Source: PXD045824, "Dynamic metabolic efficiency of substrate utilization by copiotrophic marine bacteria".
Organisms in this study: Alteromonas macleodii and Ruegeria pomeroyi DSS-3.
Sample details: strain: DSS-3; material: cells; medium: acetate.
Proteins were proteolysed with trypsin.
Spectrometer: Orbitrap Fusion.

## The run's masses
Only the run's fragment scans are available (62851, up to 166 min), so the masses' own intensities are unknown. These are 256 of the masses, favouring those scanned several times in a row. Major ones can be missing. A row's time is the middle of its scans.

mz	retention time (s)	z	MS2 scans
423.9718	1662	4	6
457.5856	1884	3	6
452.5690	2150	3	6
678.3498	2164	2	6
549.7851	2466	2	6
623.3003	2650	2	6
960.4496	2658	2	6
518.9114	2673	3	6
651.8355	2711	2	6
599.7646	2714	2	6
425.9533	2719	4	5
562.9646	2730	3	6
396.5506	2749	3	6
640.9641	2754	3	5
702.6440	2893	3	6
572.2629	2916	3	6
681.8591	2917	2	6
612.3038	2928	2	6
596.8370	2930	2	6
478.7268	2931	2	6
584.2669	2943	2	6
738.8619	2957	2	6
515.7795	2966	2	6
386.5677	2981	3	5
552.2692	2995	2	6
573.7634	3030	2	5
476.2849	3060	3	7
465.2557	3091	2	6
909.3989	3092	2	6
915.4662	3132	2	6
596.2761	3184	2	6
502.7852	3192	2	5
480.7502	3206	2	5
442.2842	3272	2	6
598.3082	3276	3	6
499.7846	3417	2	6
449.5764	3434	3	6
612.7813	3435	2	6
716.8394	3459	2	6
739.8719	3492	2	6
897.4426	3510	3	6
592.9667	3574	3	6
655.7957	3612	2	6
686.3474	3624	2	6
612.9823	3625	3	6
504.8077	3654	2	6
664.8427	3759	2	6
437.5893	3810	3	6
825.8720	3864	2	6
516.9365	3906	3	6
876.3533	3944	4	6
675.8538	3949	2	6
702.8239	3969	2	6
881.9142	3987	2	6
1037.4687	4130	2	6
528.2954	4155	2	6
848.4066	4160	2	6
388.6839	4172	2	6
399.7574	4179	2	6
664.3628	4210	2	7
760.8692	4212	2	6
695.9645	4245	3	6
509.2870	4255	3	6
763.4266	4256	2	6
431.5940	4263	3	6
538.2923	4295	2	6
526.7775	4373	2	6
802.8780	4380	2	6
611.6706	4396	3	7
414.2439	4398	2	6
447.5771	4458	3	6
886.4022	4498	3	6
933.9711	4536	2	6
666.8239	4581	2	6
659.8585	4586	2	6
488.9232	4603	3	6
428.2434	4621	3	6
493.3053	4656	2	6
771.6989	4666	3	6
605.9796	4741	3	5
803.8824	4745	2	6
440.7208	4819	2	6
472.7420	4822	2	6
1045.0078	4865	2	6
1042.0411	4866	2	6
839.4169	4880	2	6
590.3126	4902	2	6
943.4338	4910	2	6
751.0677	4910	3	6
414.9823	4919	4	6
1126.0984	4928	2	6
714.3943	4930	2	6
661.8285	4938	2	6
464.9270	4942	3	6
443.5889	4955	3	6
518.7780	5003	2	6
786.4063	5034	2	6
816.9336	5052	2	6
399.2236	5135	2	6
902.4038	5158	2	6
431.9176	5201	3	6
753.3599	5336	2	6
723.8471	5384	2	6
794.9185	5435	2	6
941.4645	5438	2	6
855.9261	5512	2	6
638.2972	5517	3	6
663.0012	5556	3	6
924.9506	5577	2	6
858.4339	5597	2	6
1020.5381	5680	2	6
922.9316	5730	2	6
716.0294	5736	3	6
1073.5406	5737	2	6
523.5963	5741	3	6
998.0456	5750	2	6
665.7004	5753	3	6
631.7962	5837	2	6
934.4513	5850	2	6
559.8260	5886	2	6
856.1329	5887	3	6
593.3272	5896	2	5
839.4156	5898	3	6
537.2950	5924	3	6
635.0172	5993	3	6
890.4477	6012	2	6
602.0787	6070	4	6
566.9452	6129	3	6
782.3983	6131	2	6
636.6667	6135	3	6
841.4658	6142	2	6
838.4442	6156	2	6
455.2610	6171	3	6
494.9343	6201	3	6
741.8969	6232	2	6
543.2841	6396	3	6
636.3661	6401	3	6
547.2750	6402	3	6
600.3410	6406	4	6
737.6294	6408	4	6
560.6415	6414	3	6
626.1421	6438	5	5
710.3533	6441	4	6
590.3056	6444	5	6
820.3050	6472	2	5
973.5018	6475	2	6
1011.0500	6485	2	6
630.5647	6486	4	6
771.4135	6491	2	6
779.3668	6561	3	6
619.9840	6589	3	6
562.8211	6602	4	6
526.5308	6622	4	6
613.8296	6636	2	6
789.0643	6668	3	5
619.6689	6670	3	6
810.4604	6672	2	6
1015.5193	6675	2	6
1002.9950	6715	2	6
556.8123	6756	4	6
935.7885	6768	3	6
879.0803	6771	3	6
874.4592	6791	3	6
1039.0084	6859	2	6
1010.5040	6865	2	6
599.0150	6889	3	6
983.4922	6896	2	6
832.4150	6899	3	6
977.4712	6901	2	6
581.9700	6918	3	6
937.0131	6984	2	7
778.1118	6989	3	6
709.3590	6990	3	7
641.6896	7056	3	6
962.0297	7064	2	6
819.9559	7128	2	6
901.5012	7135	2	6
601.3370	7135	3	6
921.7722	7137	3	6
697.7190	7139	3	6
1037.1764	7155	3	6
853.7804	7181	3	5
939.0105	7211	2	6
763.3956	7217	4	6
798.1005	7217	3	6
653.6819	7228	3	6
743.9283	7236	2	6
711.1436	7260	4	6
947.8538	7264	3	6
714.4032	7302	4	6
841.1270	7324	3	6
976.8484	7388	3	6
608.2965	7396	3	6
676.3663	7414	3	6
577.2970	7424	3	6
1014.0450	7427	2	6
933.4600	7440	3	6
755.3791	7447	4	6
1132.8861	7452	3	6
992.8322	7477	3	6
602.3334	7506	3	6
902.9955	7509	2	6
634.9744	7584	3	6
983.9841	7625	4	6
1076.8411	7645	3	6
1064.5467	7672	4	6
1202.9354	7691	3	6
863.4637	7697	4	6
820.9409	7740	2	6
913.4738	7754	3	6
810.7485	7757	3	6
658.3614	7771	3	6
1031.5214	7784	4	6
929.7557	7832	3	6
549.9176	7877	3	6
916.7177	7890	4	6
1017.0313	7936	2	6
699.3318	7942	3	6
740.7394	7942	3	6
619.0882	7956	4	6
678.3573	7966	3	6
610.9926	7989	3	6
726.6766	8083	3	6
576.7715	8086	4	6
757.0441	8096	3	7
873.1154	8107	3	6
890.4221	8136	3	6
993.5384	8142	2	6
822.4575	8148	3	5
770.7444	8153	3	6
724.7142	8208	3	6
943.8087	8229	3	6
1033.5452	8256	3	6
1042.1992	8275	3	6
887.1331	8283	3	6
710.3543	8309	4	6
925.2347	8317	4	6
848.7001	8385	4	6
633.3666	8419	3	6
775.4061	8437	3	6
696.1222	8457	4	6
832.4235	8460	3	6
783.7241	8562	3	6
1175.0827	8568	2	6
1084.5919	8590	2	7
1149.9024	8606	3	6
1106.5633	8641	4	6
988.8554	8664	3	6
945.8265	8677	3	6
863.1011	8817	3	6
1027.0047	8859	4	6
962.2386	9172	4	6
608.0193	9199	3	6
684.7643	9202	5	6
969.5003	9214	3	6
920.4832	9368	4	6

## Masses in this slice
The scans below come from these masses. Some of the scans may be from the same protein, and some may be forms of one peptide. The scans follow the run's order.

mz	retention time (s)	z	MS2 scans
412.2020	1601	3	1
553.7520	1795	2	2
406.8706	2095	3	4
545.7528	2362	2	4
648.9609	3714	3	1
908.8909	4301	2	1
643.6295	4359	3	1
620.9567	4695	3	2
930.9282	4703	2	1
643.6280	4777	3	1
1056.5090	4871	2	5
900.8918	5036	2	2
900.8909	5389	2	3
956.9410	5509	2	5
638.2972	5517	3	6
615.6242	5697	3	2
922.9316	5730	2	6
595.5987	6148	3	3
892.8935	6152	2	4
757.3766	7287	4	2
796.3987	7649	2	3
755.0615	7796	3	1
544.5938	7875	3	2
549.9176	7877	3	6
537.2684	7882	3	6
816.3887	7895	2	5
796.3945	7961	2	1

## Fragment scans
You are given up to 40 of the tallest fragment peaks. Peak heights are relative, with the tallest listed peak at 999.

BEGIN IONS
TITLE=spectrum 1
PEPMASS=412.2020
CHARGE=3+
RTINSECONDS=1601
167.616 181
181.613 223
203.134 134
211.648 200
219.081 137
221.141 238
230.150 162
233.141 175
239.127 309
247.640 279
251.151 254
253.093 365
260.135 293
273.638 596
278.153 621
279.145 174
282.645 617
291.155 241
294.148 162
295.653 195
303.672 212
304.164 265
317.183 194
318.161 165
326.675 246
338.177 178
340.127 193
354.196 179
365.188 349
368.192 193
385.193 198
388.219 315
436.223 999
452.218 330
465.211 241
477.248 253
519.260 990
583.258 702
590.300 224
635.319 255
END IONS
Ions assigned: 181.613 b3-NH3^2 | 219.081 internal AM[Oxidation] | 239.127 b4-NH3^2 | 247.640 b4^2 | 251.151 internal IH | 253.093 internal HD | 278.153 y2 | 282.645 b5-NH3^2 | 291.155 b5^2 | 318.161 b6-NH3^2 | 326.675 b6^2 | 340.127 internal HDS | 365.188 y3 | 436.223 y4 | 477.248 b4-NH3 | 519.260 y5-CH4SO | 583.258 y5 | 590.300 y6-CH4SO | 635.319 b6-NH3
Match: KIHDSAM[Oxidation]ASMK
Estimated probability: 75%
Other possibilities: KIHDSAMASM[Oxidation]K, 25%
Too few site-determining ions to place the modification firmly.

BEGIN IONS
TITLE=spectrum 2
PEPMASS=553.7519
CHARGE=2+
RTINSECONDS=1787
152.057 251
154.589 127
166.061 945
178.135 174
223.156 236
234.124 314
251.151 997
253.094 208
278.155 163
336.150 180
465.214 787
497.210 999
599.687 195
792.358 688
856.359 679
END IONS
Ions assigned: 223.156 a2 | 251.151 b2 | 253.094 internal HD | 278.155 y2 | 336.150 b6^2 | 465.214 y9-CH4SO^2 | 497.210 y9^2 | 792.358 y8-CH4SO | 856.359 y8
Match: IHDSAM[Oxidation]ASMK
Estimated probability: 65%
Other possibilities: IHDSAMASM[Oxidation]K, 20%
Too few site-determining ions to place the modification firmly.

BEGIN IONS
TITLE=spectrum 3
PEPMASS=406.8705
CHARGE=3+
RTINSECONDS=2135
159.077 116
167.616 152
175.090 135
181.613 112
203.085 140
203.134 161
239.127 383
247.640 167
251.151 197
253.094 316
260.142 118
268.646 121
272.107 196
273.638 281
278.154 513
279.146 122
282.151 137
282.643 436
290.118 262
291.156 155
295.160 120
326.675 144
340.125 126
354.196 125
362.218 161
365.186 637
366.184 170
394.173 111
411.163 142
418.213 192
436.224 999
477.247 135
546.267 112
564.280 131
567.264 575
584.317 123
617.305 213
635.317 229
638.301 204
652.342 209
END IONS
Ions assigned: 159.077 internal SA | 175.090 internal AM-CO | 181.613 b3-NH3^2 | 203.085 internal AM | 239.127 b4-NH3^2 | 247.640 b4^2 | 251.151 internal IH | 253.094 internal HD | 260.142 y2-H2O | 272.107 internal SAM-H2O | 278.154 y2 | 282.151 b5-H2O^2 | 282.643 b5-NH3^2 | 290.118 internal SAM | 291.156 b5^2 | 326.675 b6^2 | 340.125 internal HDS | 362.218 b3-NH3 | 365.186 y3 | 411.163 internal HDSA | 418.213 y4-H2O | 436.224 y4 | 477.247 b4-NH3 | 564.280 b5-NH3 | 567.264 y5 | 635.317 b6-NH3 | 638.301 y6 | 652.342 b6
Match: KIHDSAMASMK
Estimated probability: 99%
Other possibilities: nothing close

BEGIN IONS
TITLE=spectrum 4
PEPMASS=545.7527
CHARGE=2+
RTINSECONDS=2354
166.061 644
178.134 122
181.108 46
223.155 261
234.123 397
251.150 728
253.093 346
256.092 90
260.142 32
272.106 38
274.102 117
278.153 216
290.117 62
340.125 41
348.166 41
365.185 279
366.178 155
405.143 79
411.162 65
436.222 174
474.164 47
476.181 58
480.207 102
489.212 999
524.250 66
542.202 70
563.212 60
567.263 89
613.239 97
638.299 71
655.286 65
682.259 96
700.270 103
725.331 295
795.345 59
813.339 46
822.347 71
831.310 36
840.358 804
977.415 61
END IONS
Relative to scan 3, this peptide measures about 128.10 Da lighter. Shared peaks include that scan's y2, y3, y4, y5 and y6. Shifted by that mass: scan 3's b6 to 524.250 (b5 here).
Ions assigned: 223.155 a2 | 251.150 b2 | 253.093 internal HD | 256.092 internal DSA-H2O | 260.142 y2-H2O | 272.106 internal SAM-H2O | 274.102 internal DSA | 278.153 y2 | 290.117 internal SAM | 340.125 internal HDS | 348.166 b3-H2O | 365.185 y3 | 366.178 b3 | 405.143 internal DSAM | 411.162 internal HDSA | 436.222 y4 | 480.207 y9-H2O^2 | 489.212 y9^2 | 524.250 b5 | 567.263 y5 | 638.299 y6 | 655.286 b6 | 725.331 y7 | 795.345 b8-H2O | 822.347 y8-H2O | 840.358 y8 | 977.415 y9
Match: IHDSAMASMK
Estimated probability: 99%
Other possibilities: nothing close

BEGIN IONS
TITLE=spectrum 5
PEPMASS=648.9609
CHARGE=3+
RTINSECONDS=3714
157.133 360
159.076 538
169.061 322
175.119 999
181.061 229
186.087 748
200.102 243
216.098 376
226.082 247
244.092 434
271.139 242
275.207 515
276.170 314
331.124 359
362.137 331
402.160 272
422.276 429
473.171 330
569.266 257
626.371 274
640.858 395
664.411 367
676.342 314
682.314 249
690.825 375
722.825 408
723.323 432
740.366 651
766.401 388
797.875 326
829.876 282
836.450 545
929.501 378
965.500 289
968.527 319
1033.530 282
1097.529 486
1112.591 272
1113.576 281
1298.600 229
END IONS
Ions assigned: 159.076 b2 | 275.207 y2 | 331.124 internal SQD | 362.137 internal DVM[Oxidation] | 402.160 b4 | 422.276 y3 | 690.825 y12-CH4SO^2 | 722.825 y12^2 | 723.323 y12^2+i | 797.875 y14-CH4SO^2 | 829.876 y14^2 | 836.450 y7 | 1033.530 y9-CH4SO | 1097.529 y9
Match: ASQDVM[Oxidation]AENM[Oxidation]GDELFKK
Estimated probability: 99%
Other possibilities: nothing close

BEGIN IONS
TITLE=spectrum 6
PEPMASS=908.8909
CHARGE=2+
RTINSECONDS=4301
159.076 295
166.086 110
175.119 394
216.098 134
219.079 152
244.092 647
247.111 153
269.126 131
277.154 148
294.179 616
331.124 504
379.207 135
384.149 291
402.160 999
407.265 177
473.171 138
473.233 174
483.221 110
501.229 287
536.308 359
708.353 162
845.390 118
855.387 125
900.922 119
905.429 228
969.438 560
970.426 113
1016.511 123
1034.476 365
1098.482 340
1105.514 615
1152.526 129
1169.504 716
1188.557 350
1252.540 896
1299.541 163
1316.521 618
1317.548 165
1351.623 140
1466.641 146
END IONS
Compared with scan 5, the neutral mass is about 128.09 Da lighter. The peaks in common include that scan's b2 and b4. Moved by the same mass: that scan's y3 to 294.179 (y2 here), y7 to 708.353 (y6 here), y9 to 969.438 (y8 here).
Ions assigned: 159.076 b2 | 216.098 internal SQ | 219.079 internal M[Oxidation]A | 244.092 internal QD | 247.111 internal VM[Oxidation] | 269.126 b3-H2O | 277.154 y2-NH3 | 294.179 y2 | 331.124 internal SQD | 384.149 b4-H2O | 402.160 b4 | 407.265 y3 | 473.233 a5 | 483.221 b5-H2O | 501.229 b5 | 536.308 y4 | 708.353 y6 | 855.387 y7 | 905.429 y8-CH4SO | 969.438 y8 | 1034.476 y9-CH4SO | 1098.482 y9 | 1105.514 y10-CH4SO | 1169.504 y10 | 1252.540 y11-CH4SO | 1351.623 y12-CH4SO | 1466.641 y13-CH4SO
Match: ASQDVM[Oxidation]AENM[Oxidation]GDELFK
Estimated probability: 99%
Other possibilities: nothing close

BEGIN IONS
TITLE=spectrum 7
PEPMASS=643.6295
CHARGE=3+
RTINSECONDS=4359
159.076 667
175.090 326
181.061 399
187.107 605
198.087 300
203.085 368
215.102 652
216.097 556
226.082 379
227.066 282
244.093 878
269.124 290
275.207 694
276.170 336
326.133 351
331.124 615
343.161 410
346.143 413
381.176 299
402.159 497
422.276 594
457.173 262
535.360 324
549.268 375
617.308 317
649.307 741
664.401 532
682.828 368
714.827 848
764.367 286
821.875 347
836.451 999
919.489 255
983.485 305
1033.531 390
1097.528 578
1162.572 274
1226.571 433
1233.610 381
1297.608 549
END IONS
Relative to scan 5, the neutral mass is about 15.99 Da lighter. Shared peaks include that scan's b2, b4, y2, y3, y7 and y9. Shifted by that mass, divided by the ion's charge: scan 5's y12^2 to 714.827, y14^2 to 821.875.
Ions assigned: 159.076 b2 | 175.090 internal MA-CO | 187.107 internal DV-CO | 198.087 internal SQ-H2O | 203.085 internal MA | 215.102 internal DV | 216.097 internal SQ | 244.093 internal QD | 269.124 b3-H2O | 275.207 y2 | 276.170 internal FK | 331.124 internal SQD | 343.161 internal QDV | 346.143 internal DVM | 402.159 b4 | 422.276 y3 | 535.360 y4 | 549.268 y9^2 | 617.308 y11-CH4SO^2 | 649.307 y11^2 | 664.401 y5 | 682.828 y12-CH4SO^2 | 714.827 y12^2 | 764.367 y13^2 | 821.875 y14^2 | 836.451 y7 | 919.489 y8-CH4SO | 983.485 y8 | 1033.531 y9-CH4SO | 1097.528 y9 | 1162.572 y10-CH4SO | 1226.571 y10 | 1233.610 y11-CH4SO | 1297.608 y11
Match: ASQDVMAENM[Oxidation]GDELFKK
Estimated probability: 99%
Other possibilities: nothing close

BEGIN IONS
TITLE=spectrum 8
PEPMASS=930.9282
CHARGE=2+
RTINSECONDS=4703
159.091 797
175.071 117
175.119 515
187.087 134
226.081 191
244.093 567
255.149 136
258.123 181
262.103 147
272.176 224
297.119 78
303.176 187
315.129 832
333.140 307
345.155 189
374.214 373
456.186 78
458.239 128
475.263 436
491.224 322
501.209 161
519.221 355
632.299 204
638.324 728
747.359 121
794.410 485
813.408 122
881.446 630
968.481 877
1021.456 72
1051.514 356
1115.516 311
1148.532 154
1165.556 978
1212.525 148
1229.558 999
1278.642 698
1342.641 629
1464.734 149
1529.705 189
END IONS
Ions assigned: 159.091 W immonium | 175.071 b2 | 175.119 y1 | 244.093 b3-H2O | 258.123 internal AW | 262.103 b3 | 303.176 y2 | 315.129 b4-H2O | 333.140 b4 | 345.155 internal SAW | 374.214 y3 | 458.239 y4-NH3 | 475.263 y4 | 491.224 a5 | 501.209 b5-H2O | 519.221 b5 | 632.299 b6 | 638.324 y5 | 794.410 y7 | 881.446 y8 | 968.481 y9 | 1051.514 y10-CH4SO | 1115.516 y10 | 1165.556 y11-CH4SO | 1212.525 y11-NH3 | 1229.558 y11 | 1278.642 y12-CH4SO | 1342.641 y12
Match: SSSAWLNM[Oxidation]SSGVYTAQR
Estimated probability: 99%
Other possibilities: nothing close

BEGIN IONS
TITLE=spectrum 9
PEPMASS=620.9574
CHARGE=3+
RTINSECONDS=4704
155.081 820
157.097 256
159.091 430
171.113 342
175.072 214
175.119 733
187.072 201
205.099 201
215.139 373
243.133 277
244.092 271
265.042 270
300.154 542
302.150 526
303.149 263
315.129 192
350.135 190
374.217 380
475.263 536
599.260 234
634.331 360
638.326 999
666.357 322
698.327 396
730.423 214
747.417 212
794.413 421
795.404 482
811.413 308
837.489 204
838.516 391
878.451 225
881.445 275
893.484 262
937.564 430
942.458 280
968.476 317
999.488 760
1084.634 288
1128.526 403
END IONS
The same neutral mass as scan 8, in a different charge state and at about the same time. Shared peaks include that scan's b2, y1, y3, y4, y5, y7, y8 and y9.
Ions assigned: 159.091 W immonium | 175.072 b2 | 175.119 y1 | 244.092 b3-H2O | 315.129 b4-H2O | 374.217 y3 | 475.263 y4 | 638.326 y5 | 794.413 y7 | 881.445 y8 | 968.476 y9
Match: SSSAWLNM[Oxidation]SSGVYTAQR
Estimated probability: 99%
Other possibilities: nothing close

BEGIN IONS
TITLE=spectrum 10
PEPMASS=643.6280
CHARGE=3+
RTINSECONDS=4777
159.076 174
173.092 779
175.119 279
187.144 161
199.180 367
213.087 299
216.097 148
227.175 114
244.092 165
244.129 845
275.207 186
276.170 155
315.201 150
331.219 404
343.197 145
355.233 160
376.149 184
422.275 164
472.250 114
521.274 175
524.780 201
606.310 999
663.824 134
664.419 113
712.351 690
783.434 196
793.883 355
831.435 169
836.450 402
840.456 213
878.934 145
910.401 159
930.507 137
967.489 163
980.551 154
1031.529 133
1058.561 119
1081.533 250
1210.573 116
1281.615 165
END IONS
Same precursor as scan 7, but 7 min later. A modification may sit on another residue here, which would move the fragments between the two sites. The peaks in common include scan 7's b2, y2, y3 and y7.
Ions assigned: 159.076 b2 | 275.207 y2 | 422.275 y3 | 836.450 y7 | 967.489 y8 | 1081.533 y9 | 1210.573 y10 | 1281.615 y11
Match: ASQDVM[Oxidation]AENMGDELFKK
Estimated probability: 99%
Other possibilities: nothing close

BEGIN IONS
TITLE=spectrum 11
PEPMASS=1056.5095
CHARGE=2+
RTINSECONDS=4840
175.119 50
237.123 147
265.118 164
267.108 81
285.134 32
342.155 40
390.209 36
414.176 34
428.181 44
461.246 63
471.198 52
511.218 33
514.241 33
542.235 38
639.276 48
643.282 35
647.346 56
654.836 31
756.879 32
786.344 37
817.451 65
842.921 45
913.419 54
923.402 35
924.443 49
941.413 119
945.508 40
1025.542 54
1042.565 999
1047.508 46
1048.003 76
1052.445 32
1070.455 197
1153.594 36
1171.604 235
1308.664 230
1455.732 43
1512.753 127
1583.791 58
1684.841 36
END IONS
Ions assigned: 175.119 y1 | 237.123 a2 | 265.118 b2 | 267.108 internal HE | 285.134 internal FH | 342.155 internal GFH | 390.209 y3 | 414.176 internal FHE | 428.181 b3 | 461.246 y4 | 471.198 internal GFHE | 511.218 b4-H2O | 639.276 b6-H2O | 647.346 y6 | 654.836 y13^2 | 756.879 y15^2 | 786.344 b7-H2O | 817.451 y8 | 842.921 y17^2 | 913.419 a8 | 923.402 b8-H2O | 941.413 b8 | 945.508 y10 | 1025.542 y11-NH3 | 1042.565 y11 | 1047.508 p-H2O^2 | 1048.003 p-NH3^2 | 1052.445 b9-H2O | 1070.455 b9 | 1153.594 y12-H2O | 1171.604 y12 | 1308.664 y13 | 1455.732 y14 | 1512.753 y15 | 1583.791 y16 | 1684.841 y17
Match: TYYTAGFHEPGAGLSVATNR
Estimated probability: 99%
Other possibilities: nothing close

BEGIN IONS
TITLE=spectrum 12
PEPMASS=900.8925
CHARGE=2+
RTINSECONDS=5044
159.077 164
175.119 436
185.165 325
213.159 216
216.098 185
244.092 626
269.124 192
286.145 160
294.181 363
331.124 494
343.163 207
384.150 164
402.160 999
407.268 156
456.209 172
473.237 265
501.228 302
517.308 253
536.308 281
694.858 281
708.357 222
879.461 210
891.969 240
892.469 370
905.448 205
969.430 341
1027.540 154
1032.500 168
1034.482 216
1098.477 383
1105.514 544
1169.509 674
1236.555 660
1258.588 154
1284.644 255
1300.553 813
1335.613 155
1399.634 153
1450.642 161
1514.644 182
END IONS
Compared with scan 6, the neutral mass is about 16.00 Da lighter. Recurring here: scan 6's b5, y2, y3, y4, y6, y8, y9 and y10.
Ions assigned: 159.077 b2 | 216.098 internal SQ | 244.092 internal QD | 269.124 b3-H2O | 294.181 y2 | 331.124 internal SQD | 343.163 internal QDV | 384.150 b4-H2O | 402.160 b4 | 407.268 y3 | 473.237 a5 | 501.228 b5 | 536.308 y4 | 708.357 y6 | 969.430 y8 | 1034.482 y9-CH4SO | 1098.477 y9 | 1105.514 y10-CH4SO | 1169.509 y10 | 1236.555 y11-CH4SO | 1300.553 y11 | 1399.634 y12 | 1450.642 y13-CH4SO | 1514.644 y13
Match: ASQDVMAENM[Oxidation]GDELFK
Estimated probability: 99%
Other possibilities: nothing close
Looks chimeric with: IVAELSREEQELTQR, 2+, precursor 900.97. Ions: 175.119 y1 | 213.159 b2 | 517.308 y4 | 1027.540 b9 | 1032.500 y8 | 1284.644 b11

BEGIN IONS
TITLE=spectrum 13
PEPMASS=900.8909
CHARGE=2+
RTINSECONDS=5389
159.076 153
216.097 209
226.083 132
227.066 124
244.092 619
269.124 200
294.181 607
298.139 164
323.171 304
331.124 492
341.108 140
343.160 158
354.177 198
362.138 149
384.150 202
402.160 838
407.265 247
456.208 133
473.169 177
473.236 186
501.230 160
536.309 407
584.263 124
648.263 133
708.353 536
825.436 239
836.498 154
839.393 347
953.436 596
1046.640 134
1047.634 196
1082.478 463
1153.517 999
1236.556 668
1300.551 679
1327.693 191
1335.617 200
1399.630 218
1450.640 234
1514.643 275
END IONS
The same precursor as scan 12, but 6 min later. A modification may sit on another residue here, which would move the fragments between the two sites. Shared peaks include that scan's b5, y2, y3, y4, y6, y11, y12 and y13.
Ions assigned: 159.076 b2 | 216.097 internal SQ | 244.092 internal QD | 269.124 b3-H2O | 294.181 y2 | 331.124 internal SQD | 343.160 internal QDV | 362.138 internal DVM[Oxidation] | 384.150 b4-H2O | 402.160 b4 | 407.265 y3 | 473.236 a5 | 501.230 b5 | 536.309 y4 | 584.263 b6-CH4SO | 648.263 b6 | 708.353 y6 | 839.393 y7 | 953.436 y8 | 1082.478 y9 | 1153.517 y10 | 1236.556 y11-CH4SO | 1300.551 y11 | 1335.617 y12-CH4SO | 1399.630 y12 | 1450.640 y13-CH4SO | 1514.643 y13
Match: ASQDVM[Oxidation]AENMGDELFK
Estimated probability: 99%
Other possibilities: nothing close

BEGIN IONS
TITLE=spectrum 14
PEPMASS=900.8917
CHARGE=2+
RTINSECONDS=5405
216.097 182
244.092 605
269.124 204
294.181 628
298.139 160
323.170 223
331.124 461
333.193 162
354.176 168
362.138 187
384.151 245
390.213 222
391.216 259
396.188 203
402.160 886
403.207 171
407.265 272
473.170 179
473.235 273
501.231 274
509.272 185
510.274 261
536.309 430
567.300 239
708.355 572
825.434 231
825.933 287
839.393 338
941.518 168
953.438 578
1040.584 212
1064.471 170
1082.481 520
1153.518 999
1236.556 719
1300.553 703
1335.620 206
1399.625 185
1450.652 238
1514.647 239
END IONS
The same precursor as scan 12, but 6 min later. A modification may sit on another residue here, which would move the fragments between the two sites. Recurring here: that scan's b5, y2, y3, y4, y6, y11, y12 and y13.
Ions assigned: 216.097 internal SQ | 244.092 internal QD | 269.124 b3-H2O | 294.181 y2 | 331.124 internal SQD | 362.138 internal DVM[Oxidation] | 384.151 b4-H2O | 402.160 b4 | 407.265 y3 | 473.235 a5 | 501.231 b5 | 536.309 y4 | 708.355 y6 | 839.393 y7 | 953.438 y8 | 1064.471 y9-H2O | 1082.481 y9 | 1153.518 y10 | 1236.556 y11-CH4SO | 1300.553 y11 | 1335.620 y12-CH4SO | 1399.625 y12 | 1450.652 y13-CH4SO | 1514.647 y13
Match: ASQDVM[Oxidation]AENMGDELFK
Estimated probability: 99%
Other possibilities: nothing close

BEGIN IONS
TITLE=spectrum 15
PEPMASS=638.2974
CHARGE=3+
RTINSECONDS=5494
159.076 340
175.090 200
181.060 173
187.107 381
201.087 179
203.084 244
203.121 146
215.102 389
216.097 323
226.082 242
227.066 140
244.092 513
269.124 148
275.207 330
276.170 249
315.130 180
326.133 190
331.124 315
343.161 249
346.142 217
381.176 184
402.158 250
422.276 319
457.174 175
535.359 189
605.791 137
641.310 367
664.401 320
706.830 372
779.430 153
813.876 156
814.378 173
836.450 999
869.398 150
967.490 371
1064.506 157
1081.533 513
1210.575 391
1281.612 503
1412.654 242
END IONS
Compared with scan 10, this peptide measures about 15.99 Da lighter. Recurring here: scan 10's b2, y2, y3, y7, y8, y9, y10 and y11.
Ions assigned: 159.076 b2 | 175.090 internal MA-CO | 187.107 internal DV-CO | 201.087 internal AE | 203.084 internal MA | 215.102 internal DV | 216.097 internal SQ | 244.092 internal QD | 269.124 b3-H2O | 275.207 y2 | 276.170 internal FK | 315.130 internal AEN | 331.124 internal SQD | 343.161 internal QDV | 346.142 internal DVM | 402.158 b4 | 422.276 y3 | 535.359 y4 | 605.791 y10^2 | 641.310 y11^2 | 664.401 y5 | 706.830 y12^2 | 779.430 y6 | 813.876 y14^2 | 814.378 y14^2+i | 836.450 y7 | 869.398 y15-NH3^2 | 967.490 y8 | 1064.506 y9-NH3 | 1081.533 y9 | 1210.575 y10 | 1281.612 y11 | 1412.654 y12
Match: ASQDVMAENMGDELFKK
Estimated probability: 99%
Other possibilities: nothing close

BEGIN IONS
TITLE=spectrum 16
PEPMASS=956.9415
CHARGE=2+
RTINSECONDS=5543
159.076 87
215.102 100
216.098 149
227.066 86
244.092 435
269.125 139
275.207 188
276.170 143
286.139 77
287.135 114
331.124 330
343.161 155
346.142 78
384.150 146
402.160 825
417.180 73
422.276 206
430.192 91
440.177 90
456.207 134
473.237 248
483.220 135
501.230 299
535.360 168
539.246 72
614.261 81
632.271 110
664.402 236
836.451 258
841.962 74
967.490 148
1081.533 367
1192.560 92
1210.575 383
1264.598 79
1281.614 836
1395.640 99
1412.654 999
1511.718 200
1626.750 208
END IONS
Same neutral mass as scan 15, at another charge. Shared peaks include scan 15's y4, y5, y7, y8, y9, y10, y11 and y12.
Ions assigned: 159.076 b2 | 215.102 internal DV | 216.098 internal SQ | 244.092 internal QD | 269.125 b3-H2O | 275.207 y2 | 276.170 internal FK | 287.135 b3 | 331.124 internal SQD | 343.161 internal QDV | 346.142 internal DVM | 384.150 b4-H2O | 402.160 b4 | 417.180 internal DVMA | 422.276 y3 | 430.192 internal SQDV | 473.237 a5 | 483.220 b5-H2O | 501.230 b5 | 535.360 y4 | 614.261 b6-H2O | 632.271 b6 | 664.402 y5 | 836.451 y7 | 967.490 y8 | 1081.533 y9 | 1192.560 y10-H2O | 1210.575 y10 | 1264.598 y11-NH3 | 1281.614 y11 | 1412.654 y12 | 1511.718 y13 | 1626.750 y14
Match: ASQDVMAENMGDELFKK
Estimated probability: 99%
Other possibilities: nothing close

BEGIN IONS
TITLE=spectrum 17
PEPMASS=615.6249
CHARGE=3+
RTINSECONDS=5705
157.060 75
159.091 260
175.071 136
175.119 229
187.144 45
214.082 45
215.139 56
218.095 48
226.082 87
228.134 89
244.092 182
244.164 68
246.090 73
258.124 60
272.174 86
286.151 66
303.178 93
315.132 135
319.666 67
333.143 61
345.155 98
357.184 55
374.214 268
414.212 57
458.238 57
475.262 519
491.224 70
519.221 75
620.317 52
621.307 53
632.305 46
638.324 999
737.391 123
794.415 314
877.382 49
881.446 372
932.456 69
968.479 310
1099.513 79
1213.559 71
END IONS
Against scan 8, this peptide measures about 15.99 Da lighter. Recurring here: that scan's y1, y2, y3, y4, y5, y7, y8 and y9. Shifted by that mass: scan 8's y10 to 1099.513, y11 to 1213.559.
Ions assigned: 157.060 b2-H2O | 159.091 W immonium | 175.071 b2 | 175.119 y1 | 218.095 internal NM-CO | 228.134 internal LN | 244.092 b3-H2O | 246.090 internal NM | 258.124 internal AW | 286.151 y2-NH3 | 303.178 y2 | 315.132 b4-H2O | 319.666 y5^2 | 333.143 b4 | 345.155 internal SAW | 357.184 y3-NH3 | 374.214 y3 | 414.212 internal WLN | 458.238 y4-NH3 | 475.262 y4 | 491.224 a5 | 519.221 b5 | 620.317 y5-H2O | 632.305 b6 | 638.324 y5 | 737.391 y6 | 794.415 y7 | 877.382 b8 | 881.446 y8 | 968.479 y9 | 1099.513 y10 | 1213.559 y11
Match: SSSAWLNMSSGVYTAQR
Estimated probability: 99%
Other possibilities: nothing close

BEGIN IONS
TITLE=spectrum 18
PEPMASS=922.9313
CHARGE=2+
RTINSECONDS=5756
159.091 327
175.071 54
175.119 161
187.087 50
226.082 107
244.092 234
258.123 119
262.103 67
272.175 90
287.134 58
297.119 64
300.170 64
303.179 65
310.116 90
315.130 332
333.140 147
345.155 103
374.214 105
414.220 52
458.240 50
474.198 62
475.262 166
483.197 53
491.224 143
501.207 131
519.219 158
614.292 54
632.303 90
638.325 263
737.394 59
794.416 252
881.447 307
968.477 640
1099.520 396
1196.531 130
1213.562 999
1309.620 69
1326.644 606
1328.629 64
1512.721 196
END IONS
The same neutral mass as scan 17, in a different charge state. The peaks in common include that scan's y4, y5, y6, y7, y8, y9, y10 and y11.
Ions assigned: 159.091 W immonium | 175.071 b2 | 175.119 y1 | 244.092 b3-H2O | 258.123 internal AW | 262.103 b3 | 272.175 internal WL-CO | 300.170 internal WL | 303.179 y2 | 315.130 b4-H2O | 333.140 b4 | 345.155 internal SAW | 374.214 y3 | 458.240 y4-NH3 | 475.262 y4 | 491.224 a5 | 501.207 b5-H2O | 519.219 b5 | 614.292 b6-H2O | 632.303 b6 | 638.325 y5 | 737.394 y6 | 794.416 y7 | 881.447 y8 | 968.477 y9 | 1099.520 y10 | 1196.531 y11-NH3 | 1213.562 y11 | 1309.620 y12-NH3 | 1326.644 y12 | 1512.721 y13
Match: SSSAWLNMSSGVYTAQR
Estimated probability: 99%
Other possibilities: nothing close

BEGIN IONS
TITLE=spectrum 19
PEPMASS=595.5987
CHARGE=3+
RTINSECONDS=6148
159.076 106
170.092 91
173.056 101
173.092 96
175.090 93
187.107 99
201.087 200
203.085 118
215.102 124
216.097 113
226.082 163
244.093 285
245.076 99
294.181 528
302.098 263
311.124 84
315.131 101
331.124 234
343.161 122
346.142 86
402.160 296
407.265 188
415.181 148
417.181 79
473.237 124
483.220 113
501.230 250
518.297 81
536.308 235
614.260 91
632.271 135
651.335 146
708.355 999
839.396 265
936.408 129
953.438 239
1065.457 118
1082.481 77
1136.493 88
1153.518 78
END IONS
Against scan 13, this peptide measures about 15.99 Da lighter. Shared peaks include that scan's y2, y3, y4, y6, y7, y8, y9 and y10. Moved by the same mass: that scan's b6 to 632.271.
Ions assigned: 159.076 b2 | 173.056 internal GD | 173.092 internal AE-CO | 175.090 internal MA-CO | 187.107 internal DV-CO | 201.087 internal AE | 203.085 internal MA | 215.102 internal DV | 216.097 internal SQ | 244.093 internal QD | 245.076 internal DE | 294.181 y2 | 302.098 internal GDE | 315.131 internal AEN | 331.124 internal SQD | 343.161 internal QDV | 346.142 internal DVM | 402.160 b4 | 407.265 y3 | 415.181 internal GDEL | 417.181 internal DVMA | 473.237 a5 | 483.220 b5-H2O | 501.230 b5 | 518.297 y4-H2O | 536.308 y4 | 614.260 b6-H2O | 632.271 b6 | 651.335 y5 | 708.355 y6 | 839.396 y7 | 936.408 y8-NH3 | 953.438 y8 | 1065.457 y9-NH3 | 1082.481 y9 | 1136.493 y10-NH3 | 1153.518 y10
Match: ASQDVMAENMGDELFK
Estimated probability: 99%
Other possibilities: nothing close

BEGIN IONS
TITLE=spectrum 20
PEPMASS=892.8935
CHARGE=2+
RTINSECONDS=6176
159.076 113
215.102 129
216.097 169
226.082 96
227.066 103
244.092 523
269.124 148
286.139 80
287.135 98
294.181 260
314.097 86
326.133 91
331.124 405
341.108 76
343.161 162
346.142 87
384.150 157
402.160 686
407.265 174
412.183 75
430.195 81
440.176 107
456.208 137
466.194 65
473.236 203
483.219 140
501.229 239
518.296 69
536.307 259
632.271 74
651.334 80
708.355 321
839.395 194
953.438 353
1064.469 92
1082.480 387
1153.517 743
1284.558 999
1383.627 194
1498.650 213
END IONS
Same neutral mass as scan 19, in a different charge state and at about the same time. Shared peaks include scan 19's y3, y4, y5, y6, y7, y8, y9 and y10.
Ions assigned: 159.076 b2 | 215.102 internal DV | 216.097 internal SQ | 244.092 internal QD | 269.124 b3-H2O | 287.135 b3 | 294.181 y2 | 331.124 internal SQD | 343.161 internal QDV | 346.142 internal DVM | 384.150 b4-H2O | 402.160 b4 | 407.265 y3 | 430.195 internal SQDV | 473.236 a5 | 483.219 b5-H2O | 501.229 b5 | 518.296 y4-H2O | 536.307 y4 | 632.271 b6 | 651.334 y5 | 708.355 y6 | 839.395 y7 | 953.438 y8 | 1064.469 y9-H2O | 1082.480 y9 | 1153.517 y10 | 1284.558 y11 | 1383.627 y12 | 1498.650 y13
Match: ASQDVMAENMGDELFK
Estimated probability: 99%
Other possibilities: nothing close

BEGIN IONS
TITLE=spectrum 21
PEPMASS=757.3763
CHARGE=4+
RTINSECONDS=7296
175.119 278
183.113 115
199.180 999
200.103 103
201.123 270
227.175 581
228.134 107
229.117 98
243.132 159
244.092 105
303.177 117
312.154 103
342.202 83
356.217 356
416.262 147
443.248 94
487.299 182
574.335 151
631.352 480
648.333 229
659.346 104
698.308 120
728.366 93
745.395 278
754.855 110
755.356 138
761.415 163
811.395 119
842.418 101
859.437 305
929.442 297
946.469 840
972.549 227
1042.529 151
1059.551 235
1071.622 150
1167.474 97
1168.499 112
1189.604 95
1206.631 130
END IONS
Ions assigned: 175.119 y1 | 183.113 internal LS-H2O | 199.180 a2 | 200.103 internal AQ | 201.123 internal LS | 227.175 b2 | 228.134 internal NL | 229.117 internal EV | 243.132 internal IE | 303.177 y2 | 342.202 internal IEV | 356.217 b3 | 416.262 y3 | 487.299 y4 | 574.335 y5 | 631.352 y6 | 728.366 y7-NH3 | 745.395 y7 | 754.855 b13^2 | 755.356 b13^2+i | 811.395 b14^2 | 842.418 y8-NH3 | 859.437 y8 | 929.442 y9-NH3 | 946.469 y9 | 1042.529 y18^2 | 1059.551 y10 | 1189.604 y11-NH3 | 1206.631 y11
Match: IIEVAAGEC[Carbamidomethyl]HQWNLAQFLSNNGSALQR
Estimated probability: 99%
Other possibilities: nothing close

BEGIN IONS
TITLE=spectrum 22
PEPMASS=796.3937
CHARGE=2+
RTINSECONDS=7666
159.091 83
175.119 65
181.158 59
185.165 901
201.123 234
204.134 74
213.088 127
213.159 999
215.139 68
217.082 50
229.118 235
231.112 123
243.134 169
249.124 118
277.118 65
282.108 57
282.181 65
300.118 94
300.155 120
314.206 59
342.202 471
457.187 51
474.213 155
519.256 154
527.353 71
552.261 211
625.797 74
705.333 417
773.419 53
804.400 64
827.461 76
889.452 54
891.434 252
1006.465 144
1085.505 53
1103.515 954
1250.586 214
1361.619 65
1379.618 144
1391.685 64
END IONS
Ions assigned: 159.091 W immonium | 185.165 a2 | 204.134 y2 | 213.088 internal PD | 213.159 b2 | 215.139 internal LE-CO | 243.134 internal LE | 249.124 internal EF-CO | 277.118 internal EF | 282.108 internal PDS-H2O | 300.118 internal PDS | 314.206 a3 | 342.202 b3 | 519.256 y5 | 552.261 y10^2 | 625.797 y11^2 | 705.333 y6 | 804.400 y7 | 891.434 y8 | 1006.465 y9 | 1085.505 y10-H2O | 1103.515 y10 | 1250.586 y11 | 1361.619 y12-H2O | 1379.618 y12
Match: VLEFPDSVWD[Dehydrated]AFGK
Estimated probability: 85%
Other possibilities: nothing close

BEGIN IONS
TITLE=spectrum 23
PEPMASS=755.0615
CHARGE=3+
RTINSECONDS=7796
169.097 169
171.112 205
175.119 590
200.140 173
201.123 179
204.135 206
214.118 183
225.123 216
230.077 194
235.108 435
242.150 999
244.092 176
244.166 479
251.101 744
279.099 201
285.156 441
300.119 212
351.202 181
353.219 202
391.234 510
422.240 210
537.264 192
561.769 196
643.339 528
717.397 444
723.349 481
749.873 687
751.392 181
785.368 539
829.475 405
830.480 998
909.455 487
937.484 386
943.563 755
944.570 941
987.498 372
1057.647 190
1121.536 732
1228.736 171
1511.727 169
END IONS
Ions assigned: 204.135 y2 | 214.118 internal GGV | 225.123 b2-NH3 | 242.150 b2 | 285.156 internal AGGV | 300.119 internal PDS | 351.202 y3 | 422.240 y4 | 537.264 y5 | 723.349 y6 | 909.455 y8 | 1121.536 y10
Match: LQAGGVKVLEFPDSVWDAFGK
Estimated probability: 90%
Other possibilities: nothing close

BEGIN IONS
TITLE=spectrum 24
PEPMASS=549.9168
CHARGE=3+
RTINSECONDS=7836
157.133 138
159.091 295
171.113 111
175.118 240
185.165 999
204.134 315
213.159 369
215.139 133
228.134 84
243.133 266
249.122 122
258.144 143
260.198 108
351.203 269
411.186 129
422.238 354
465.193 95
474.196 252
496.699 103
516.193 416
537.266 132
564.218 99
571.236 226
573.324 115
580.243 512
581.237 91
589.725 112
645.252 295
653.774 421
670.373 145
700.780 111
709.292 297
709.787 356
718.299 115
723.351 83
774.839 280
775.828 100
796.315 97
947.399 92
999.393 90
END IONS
Ions assigned: none
Match: unidentified

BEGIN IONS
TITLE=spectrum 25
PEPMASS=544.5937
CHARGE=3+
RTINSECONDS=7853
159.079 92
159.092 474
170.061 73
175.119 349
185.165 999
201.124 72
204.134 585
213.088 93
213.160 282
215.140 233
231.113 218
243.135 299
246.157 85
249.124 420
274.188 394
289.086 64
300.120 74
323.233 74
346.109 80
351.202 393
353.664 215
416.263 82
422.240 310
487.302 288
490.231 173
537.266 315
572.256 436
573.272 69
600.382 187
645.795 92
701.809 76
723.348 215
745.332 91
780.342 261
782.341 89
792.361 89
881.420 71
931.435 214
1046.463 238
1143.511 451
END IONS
Compared with scan 22, the neutral mass is about 39.99 Da heavier. Recurring here: that scan's b2 and y2. Moved by the same mass, divided by the ion's charge: scan 22's y6 to 745.332, y8 to 931.435, y9 to 1046.463, y10 to 1143.511, y10^2 to 572.256.
Ions assigned: 159.092 W immonium | 185.165 a2 | 204.134 y2 | 213.088 internal PD | 213.160 b2 | 215.140 internal LE-CO | 243.135 internal LE | 300.120 internal PDS | 351.202 y3 | 422.240 y4 | 572.256 y10^2 | 645.795 y11^2 | 701.809 y12-NH3^2 | 745.332 y6 | 931.435 y8 | 1046.463 y9 | 1143.511 y10
Match: VLEFPDSVWDAFGK + a sodium ion in place of a proton (+21.982 Da) (site open)
Estimated probability: 90%
Other possibilities: nothing close

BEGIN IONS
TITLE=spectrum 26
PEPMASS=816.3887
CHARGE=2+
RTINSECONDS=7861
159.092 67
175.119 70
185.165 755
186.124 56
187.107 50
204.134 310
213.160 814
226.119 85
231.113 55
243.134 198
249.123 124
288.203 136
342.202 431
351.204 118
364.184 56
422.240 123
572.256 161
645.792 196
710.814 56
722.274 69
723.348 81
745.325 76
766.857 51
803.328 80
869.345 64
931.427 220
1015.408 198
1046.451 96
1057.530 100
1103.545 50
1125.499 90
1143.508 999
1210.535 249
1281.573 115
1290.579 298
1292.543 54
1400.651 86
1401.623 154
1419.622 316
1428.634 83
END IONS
Same neutral mass as scan 25, at another charge and at about the same time. The peaks in common include that scan's y3, y4, y6, y8, y9, y10, y10^2 and y11^2.
Ions assigned: 159.092 W immonium | 185.165 a2 | 186.124 y2-H2O | 187.107 y2-NH3 | 204.134 y2 | 213.160 b2 | 243.134 internal LE | 342.202 b3 | 351.204 y3 | 422.240 y4 | 572.256 y10^2 | 645.792 y11^2 | 722.274 internal PDSVWD[Cation:Na] | 745.325 y6 | 766.857 y13^2 | 931.427 y8 | 1046.451 y9 | 1125.499 y10-H2O | 1143.508 y10 | 1210.535 b10 | 1281.573 b11 | 1290.579 y11 | 1400.651 a12 | 1401.623 y12-H2O | 1419.622 y12 | 1428.634 b12
Match: VLEFPDSVWDAFGK plus a sodium ion in place of a proton (+21.982 Da), site not determined
Estimated probability: 90%
Other possibilities: nothing close

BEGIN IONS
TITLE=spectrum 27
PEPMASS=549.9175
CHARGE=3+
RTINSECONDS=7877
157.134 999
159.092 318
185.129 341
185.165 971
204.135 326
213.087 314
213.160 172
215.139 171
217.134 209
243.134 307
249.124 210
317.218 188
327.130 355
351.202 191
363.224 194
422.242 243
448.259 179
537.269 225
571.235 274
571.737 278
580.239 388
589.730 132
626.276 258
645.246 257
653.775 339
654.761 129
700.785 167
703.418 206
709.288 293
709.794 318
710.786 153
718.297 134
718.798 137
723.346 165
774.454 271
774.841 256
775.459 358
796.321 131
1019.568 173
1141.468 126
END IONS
Against scan 26, this peptide measures about 15.97 Da heavier. Recurring here: scan 26's b2, y2, y3 and y4. Shifted by that mass, divided by the ion's charge: that scan's y10^2 to 580.239, y11^2 to 653.775, y13^2 to 774.841.
Ions assigned: 159.092 W immonium | 185.165 a2 | 204.135 y2 | 213.160 b2 | 215.139 internal LE-CO | 243.134 internal LE | 351.202 y3 | 422.242 y4 | 537.269 y5 | 571.235 y10-H2O^2 | 571.737 y10-NH3^2 | 580.239 y10^2 | 653.775 y11^2 | 709.288 y12-H2O^2 | 709.794 y12-NH3^2 | 718.297 y12^2 | 718.798 y12^2+i | 723.346 y6 | 774.841 y13^2 | 1141.468 y10-H2O
Match: VLEFPDSVWDAFGK + a calcium ion in place of two protons (+37.947 Da) (site open)
Estimated probability: 90%
Other possibilities: nothing close

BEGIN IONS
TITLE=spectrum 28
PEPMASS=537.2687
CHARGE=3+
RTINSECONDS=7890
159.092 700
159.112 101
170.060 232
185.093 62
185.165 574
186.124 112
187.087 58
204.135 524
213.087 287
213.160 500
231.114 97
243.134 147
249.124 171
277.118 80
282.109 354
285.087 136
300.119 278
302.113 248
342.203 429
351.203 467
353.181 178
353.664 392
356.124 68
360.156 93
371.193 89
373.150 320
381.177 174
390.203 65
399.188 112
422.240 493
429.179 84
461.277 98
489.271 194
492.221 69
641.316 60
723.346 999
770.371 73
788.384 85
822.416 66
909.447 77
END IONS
Against scan 22, the neutral mass is about 18.01 Da heavier. Shared peaks include that scan's b2, b3 and y2. Shifted by that mass: that scan's y6 to 723.346, y7 to 822.416, y8 to 909.447.
Ions assigned: 159.092 W immonium | 185.093 internal PD-CO | 185.165 a2 | 186.124 y2-H2O | 204.135 y2 | 213.087 internal PD | 213.160 b2 | 243.134 internal LE | 249.124 internal EF-CO | 277.118 internal EF | 282.109 internal PDS-H2O | 300.119 internal PDS | 302.113 internal WD | 342.203 b3 | 351.203 y3 | 353.664 y6-NH3^2 | 360.156 internal FPD | 373.150 internal WDA | 390.203 internal LEF | 399.188 internal PDSV | 422.240 y4 | 461.277 a4 | 489.271 b4 | 723.346 y6 | 770.371 b7-H2O | 788.384 b7 | 822.416 y7 | 909.447 y8
Match: VLEFPDSVWDAFGK
Estimated probability: 99%
Other possibilities: nothing close

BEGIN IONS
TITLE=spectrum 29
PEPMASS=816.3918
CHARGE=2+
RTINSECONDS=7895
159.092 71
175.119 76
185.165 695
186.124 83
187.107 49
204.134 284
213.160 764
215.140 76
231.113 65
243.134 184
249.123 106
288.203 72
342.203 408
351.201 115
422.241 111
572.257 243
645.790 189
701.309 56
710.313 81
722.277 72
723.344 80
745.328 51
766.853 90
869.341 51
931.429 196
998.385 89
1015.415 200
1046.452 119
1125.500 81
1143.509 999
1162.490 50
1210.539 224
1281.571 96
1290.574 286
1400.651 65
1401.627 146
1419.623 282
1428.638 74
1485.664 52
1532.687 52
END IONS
Ions assigned: none
Match: unidentified

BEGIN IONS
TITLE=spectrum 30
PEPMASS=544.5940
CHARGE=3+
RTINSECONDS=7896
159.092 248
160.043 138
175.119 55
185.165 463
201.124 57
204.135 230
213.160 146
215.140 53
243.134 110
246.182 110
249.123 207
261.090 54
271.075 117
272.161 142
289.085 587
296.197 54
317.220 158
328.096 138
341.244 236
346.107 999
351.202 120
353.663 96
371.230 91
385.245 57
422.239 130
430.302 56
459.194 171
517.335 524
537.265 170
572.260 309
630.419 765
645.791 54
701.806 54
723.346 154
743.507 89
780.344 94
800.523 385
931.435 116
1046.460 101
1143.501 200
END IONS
Same precursor as scan 25. A modification may sit on another residue here, which would move the fragments between the two sites. The peaks in common include scan 25's b2, y2, y3, y4, y9, y10, y10^2 and y11^2.
Ions assigned: 159.092 W immonium | 185.165 a2 | 204.135 y2 | 213.160 b2 | 351.202 y3 | 353.663 y6-NH3^2 | 422.239 y4 | 537.265 y5 | 572.260 y10^2 | 645.791 y11^2 | 701.806 y12-NH3^2 | 723.346 b6 | 1046.460 y9 | 1143.501 y10
Match: VLEFPDSVWDAFGK with a sodium ion in place of a proton (+21.982 Da); the site is not settled
Estimated probability: 90%
Other possibilities: nothing close

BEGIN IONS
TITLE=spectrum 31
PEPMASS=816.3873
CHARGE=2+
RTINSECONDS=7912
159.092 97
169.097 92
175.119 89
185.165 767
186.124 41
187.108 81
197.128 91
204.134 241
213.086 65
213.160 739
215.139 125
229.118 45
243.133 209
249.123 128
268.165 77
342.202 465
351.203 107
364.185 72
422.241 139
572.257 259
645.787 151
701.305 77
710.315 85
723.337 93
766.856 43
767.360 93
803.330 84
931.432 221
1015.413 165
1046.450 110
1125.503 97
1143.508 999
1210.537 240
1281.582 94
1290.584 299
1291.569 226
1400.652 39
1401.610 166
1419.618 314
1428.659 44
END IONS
The same neutral mass as scan 30, in a different charge state and at about the same time. The peaks in common include scan 30's b6, y2, y3, y4, y9, y10, y10^2 and y11^2.
Ions assigned: 159.092 W immonium | 185.165 a2 | 186.124 y2-H2O | 187.108 y2-NH3 | 204.134 y2 | 213.160 b2 | 215.139 internal LE-CO | 243.133 internal LE | 342.202 b3 | 351.203 y3 | 422.241 y4 | 572.257 y10^2 | 645.787 y11^2 | 701.305 y12-H2O^2 | 710.315 y12^2 | 723.337 b6 | 766.856 y13^2 | 1046.450 y9 | 1125.503 y10-H2O | 1143.508 y10 | 1210.537 b10 | 1281.582 b11 | 1290.584 y11 | 1400.652 a12 | 1401.610 y12-H2O | 1419.618 y12 | 1428.659 b12
Match: VLEFPDSVWDAFGK and a sodium ion in place of a proton (+21.982 Da), position not fixed by the fragments
Estimated probability: 90%
Other possibilities: nothing close

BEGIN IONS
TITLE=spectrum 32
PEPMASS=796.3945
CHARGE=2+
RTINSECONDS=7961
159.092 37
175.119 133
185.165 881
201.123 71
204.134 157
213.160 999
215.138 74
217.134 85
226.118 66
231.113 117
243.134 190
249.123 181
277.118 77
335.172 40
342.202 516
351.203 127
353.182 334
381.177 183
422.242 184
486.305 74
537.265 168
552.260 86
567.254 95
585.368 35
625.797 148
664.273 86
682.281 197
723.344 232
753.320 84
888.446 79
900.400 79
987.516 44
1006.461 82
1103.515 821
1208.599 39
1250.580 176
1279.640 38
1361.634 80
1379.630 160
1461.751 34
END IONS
The same precursor as scan 22, but 5 min later. A modification may sit on another residue here, which would move the fragments between the two sites. The peaks in common include scan 22's b3, y2, y9, y10, y10^2, y11, y11^2 and y12.
Ions assigned: 159.092 W immonium | 185.165 a2 | 204.134 y2 | 213.160 b2 | 215.138 internal LE-CO | 243.134 internal LE | 249.123 internal EF-CO | 277.118 internal EF | 342.202 b3 | 351.203 y3 | 381.177 internal PD[Dehydrated]SV | 422.242 y4 | 537.265 y5 | 552.260 y10^2 | 567.254 internal PD[Dehydrated]SVW | 625.797 y11^2 | 682.281 internal PD[Dehydrated]SVWD | 723.344 y6 | 1006.461 y9 | 1103.515 y10 | 1250.580 y11 | 1379.630 y12
Match: VLEFPD[Dehydrated]SVWDAFGK
Estimated probability: 75%
Other possibilities: VLEFPDS[Dehydrated]VWDAFGK, 10%
Too few site-determining ions to place the modification firmly.

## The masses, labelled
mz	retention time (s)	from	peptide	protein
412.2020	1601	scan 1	KIHDSAM[Oxidation]ASMK (site uncertain)	Bacterial extracellular solute-binding protein, family 7 (Q5LQB9)
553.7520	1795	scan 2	IHDSAM[Oxidation]ASMK (site uncertain)	Bacterial extracellular solute-binding protein, family 7 (Q5LQB9)
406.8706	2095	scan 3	KIHDSAMASMK	Bacterial extracellular solute-binding protein, family 7 (Q5LQB9)
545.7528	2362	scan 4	IHDSAMASMK	Bacterial extracellular solute-binding protein, family 7 (Q5LQB9)
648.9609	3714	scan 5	ASQDVM[Oxidation]AENM[Oxidation]GDELFKK	Bacterial extracellular solute-binding protein, family 7 (Q5LQB9)
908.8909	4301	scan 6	ASQDVM[Oxidation]AENM[Oxidation]GDELFK	Bacterial extracellular solute-binding protein, family 7 (Q5LQB9)
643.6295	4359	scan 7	ASQDVMAENM[Oxidation]GDELFKK	Bacterial extracellular solute-binding protein, family 7 (Q5LQB9)
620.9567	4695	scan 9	SSSAWLNM[Oxidation]SSGVYTAQR	Bacterial extracellular solute-binding protein, family 7 (Q5LQB9)
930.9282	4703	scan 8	SSSAWLNM[Oxidation]SSGVYTAQR	Bacterial extracellular solute-binding protein, family 7 (Q5LQB9)
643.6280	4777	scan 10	ASQDVM[Oxidation]AENMGDELFKK	Bacterial extracellular solute-binding protein, family 7 (Q5LQB9)
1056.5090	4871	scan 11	TYYTAGFHEPGAGLSVATNR	Bacterial extracellular solute-binding protein, family 7 (Q5LQB9)
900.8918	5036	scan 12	ASQDVMAENM[Oxidation]GDELFK	Bacterial extracellular solute-binding protein, family 7 (Q5LQB9)
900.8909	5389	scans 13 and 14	ASQDVM[Oxidation]AENMGDELFK	Bacterial extracellular solute-binding protein, family 7 (Q5LQB9)
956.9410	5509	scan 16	ASQDVMAENMGDELFKK	Bacterial extracellular solute-binding protein, family 7 (Q5LQB9)
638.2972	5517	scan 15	ASQDVMAENMGDELFKK	Bacterial extracellular solute-binding protein, family 7 (Q5LQB9)
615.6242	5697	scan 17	SSSAWLNMSSGVYTAQR	Bacterial extracellular solute-binding protein, family 7 (Q5LQB9)
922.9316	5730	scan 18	SSSAWLNMSSGVYTAQR	Bacterial extracellular solute-binding protein, family 7 (Q5LQB9)
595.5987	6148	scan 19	ASQDVMAENMGDELFK	Bacterial extracellular solute-binding protein, family 7 (Q5LQB9)
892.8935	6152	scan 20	ASQDVMAENMGDELFK	Bacterial extracellular solute-binding protein, family 7 (Q5LQB9)
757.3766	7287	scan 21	IIEVAAGEC[Carbamidomethyl]HQWNLAQFLSNNGSALQR	Bacterial extracellular solute-binding protein, family 7 (Q5LQB9)
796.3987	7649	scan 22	VLEFPDSVWD[Dehydrated]AFGK	Bacterial extracellular solute-binding protein, family 7 (Q5LQB9)
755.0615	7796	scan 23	LQAGGVKVLEFPDSVWDAFGK	Bacterial extracellular solute-binding protein, family 7 (Q5LQB9)
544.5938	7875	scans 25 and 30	VLEFPDSVWDAFGK with a sodium ion in place of a proton (+21.982 Da); the site is not settled	Bacterial extracellular solute-binding protein, family 7 (Q5LQB9)
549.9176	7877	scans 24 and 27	VLEFPDSVWDAFGK and a calcium ion in place of two protons (+37.947 Da), position not fixed by the fragments	Bacterial extracellular solute-binding protein, family 7 (Q5LQB9)
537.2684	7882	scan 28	VLEFPDSVWDAFGK	Bacterial extracellular solute-binding protein, family 7 (Q5LQB9)
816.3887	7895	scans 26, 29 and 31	VLEFPDSVWDAFGK with a sodium ion in place of a proton (+21.982 Da); the site is not settled	Bacterial extracellular solute-binding protein, family 7 (Q5LQB9)
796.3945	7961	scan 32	VLEFPD[Dehydrated]SVWDAFGK (site uncertain)	Bacterial extracellular solute-binding protein, family 7 (Q5LQB9)

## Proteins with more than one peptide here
- Scans 1, 2, 3, 4, 5, 6, 7, 8, 9, 10, 11, 12, 13, 14, 15, 16, 17, 18, 19, 20, 21, 22, 23, 25, 26, 27, 28, 30, 31 and 32: 9 peptides of Bacterial extracellular solute-binding protein, family 7 (SPO2573, Q5LQB9). These scans cover residues 233-252 and 265-356 of its 361 residues.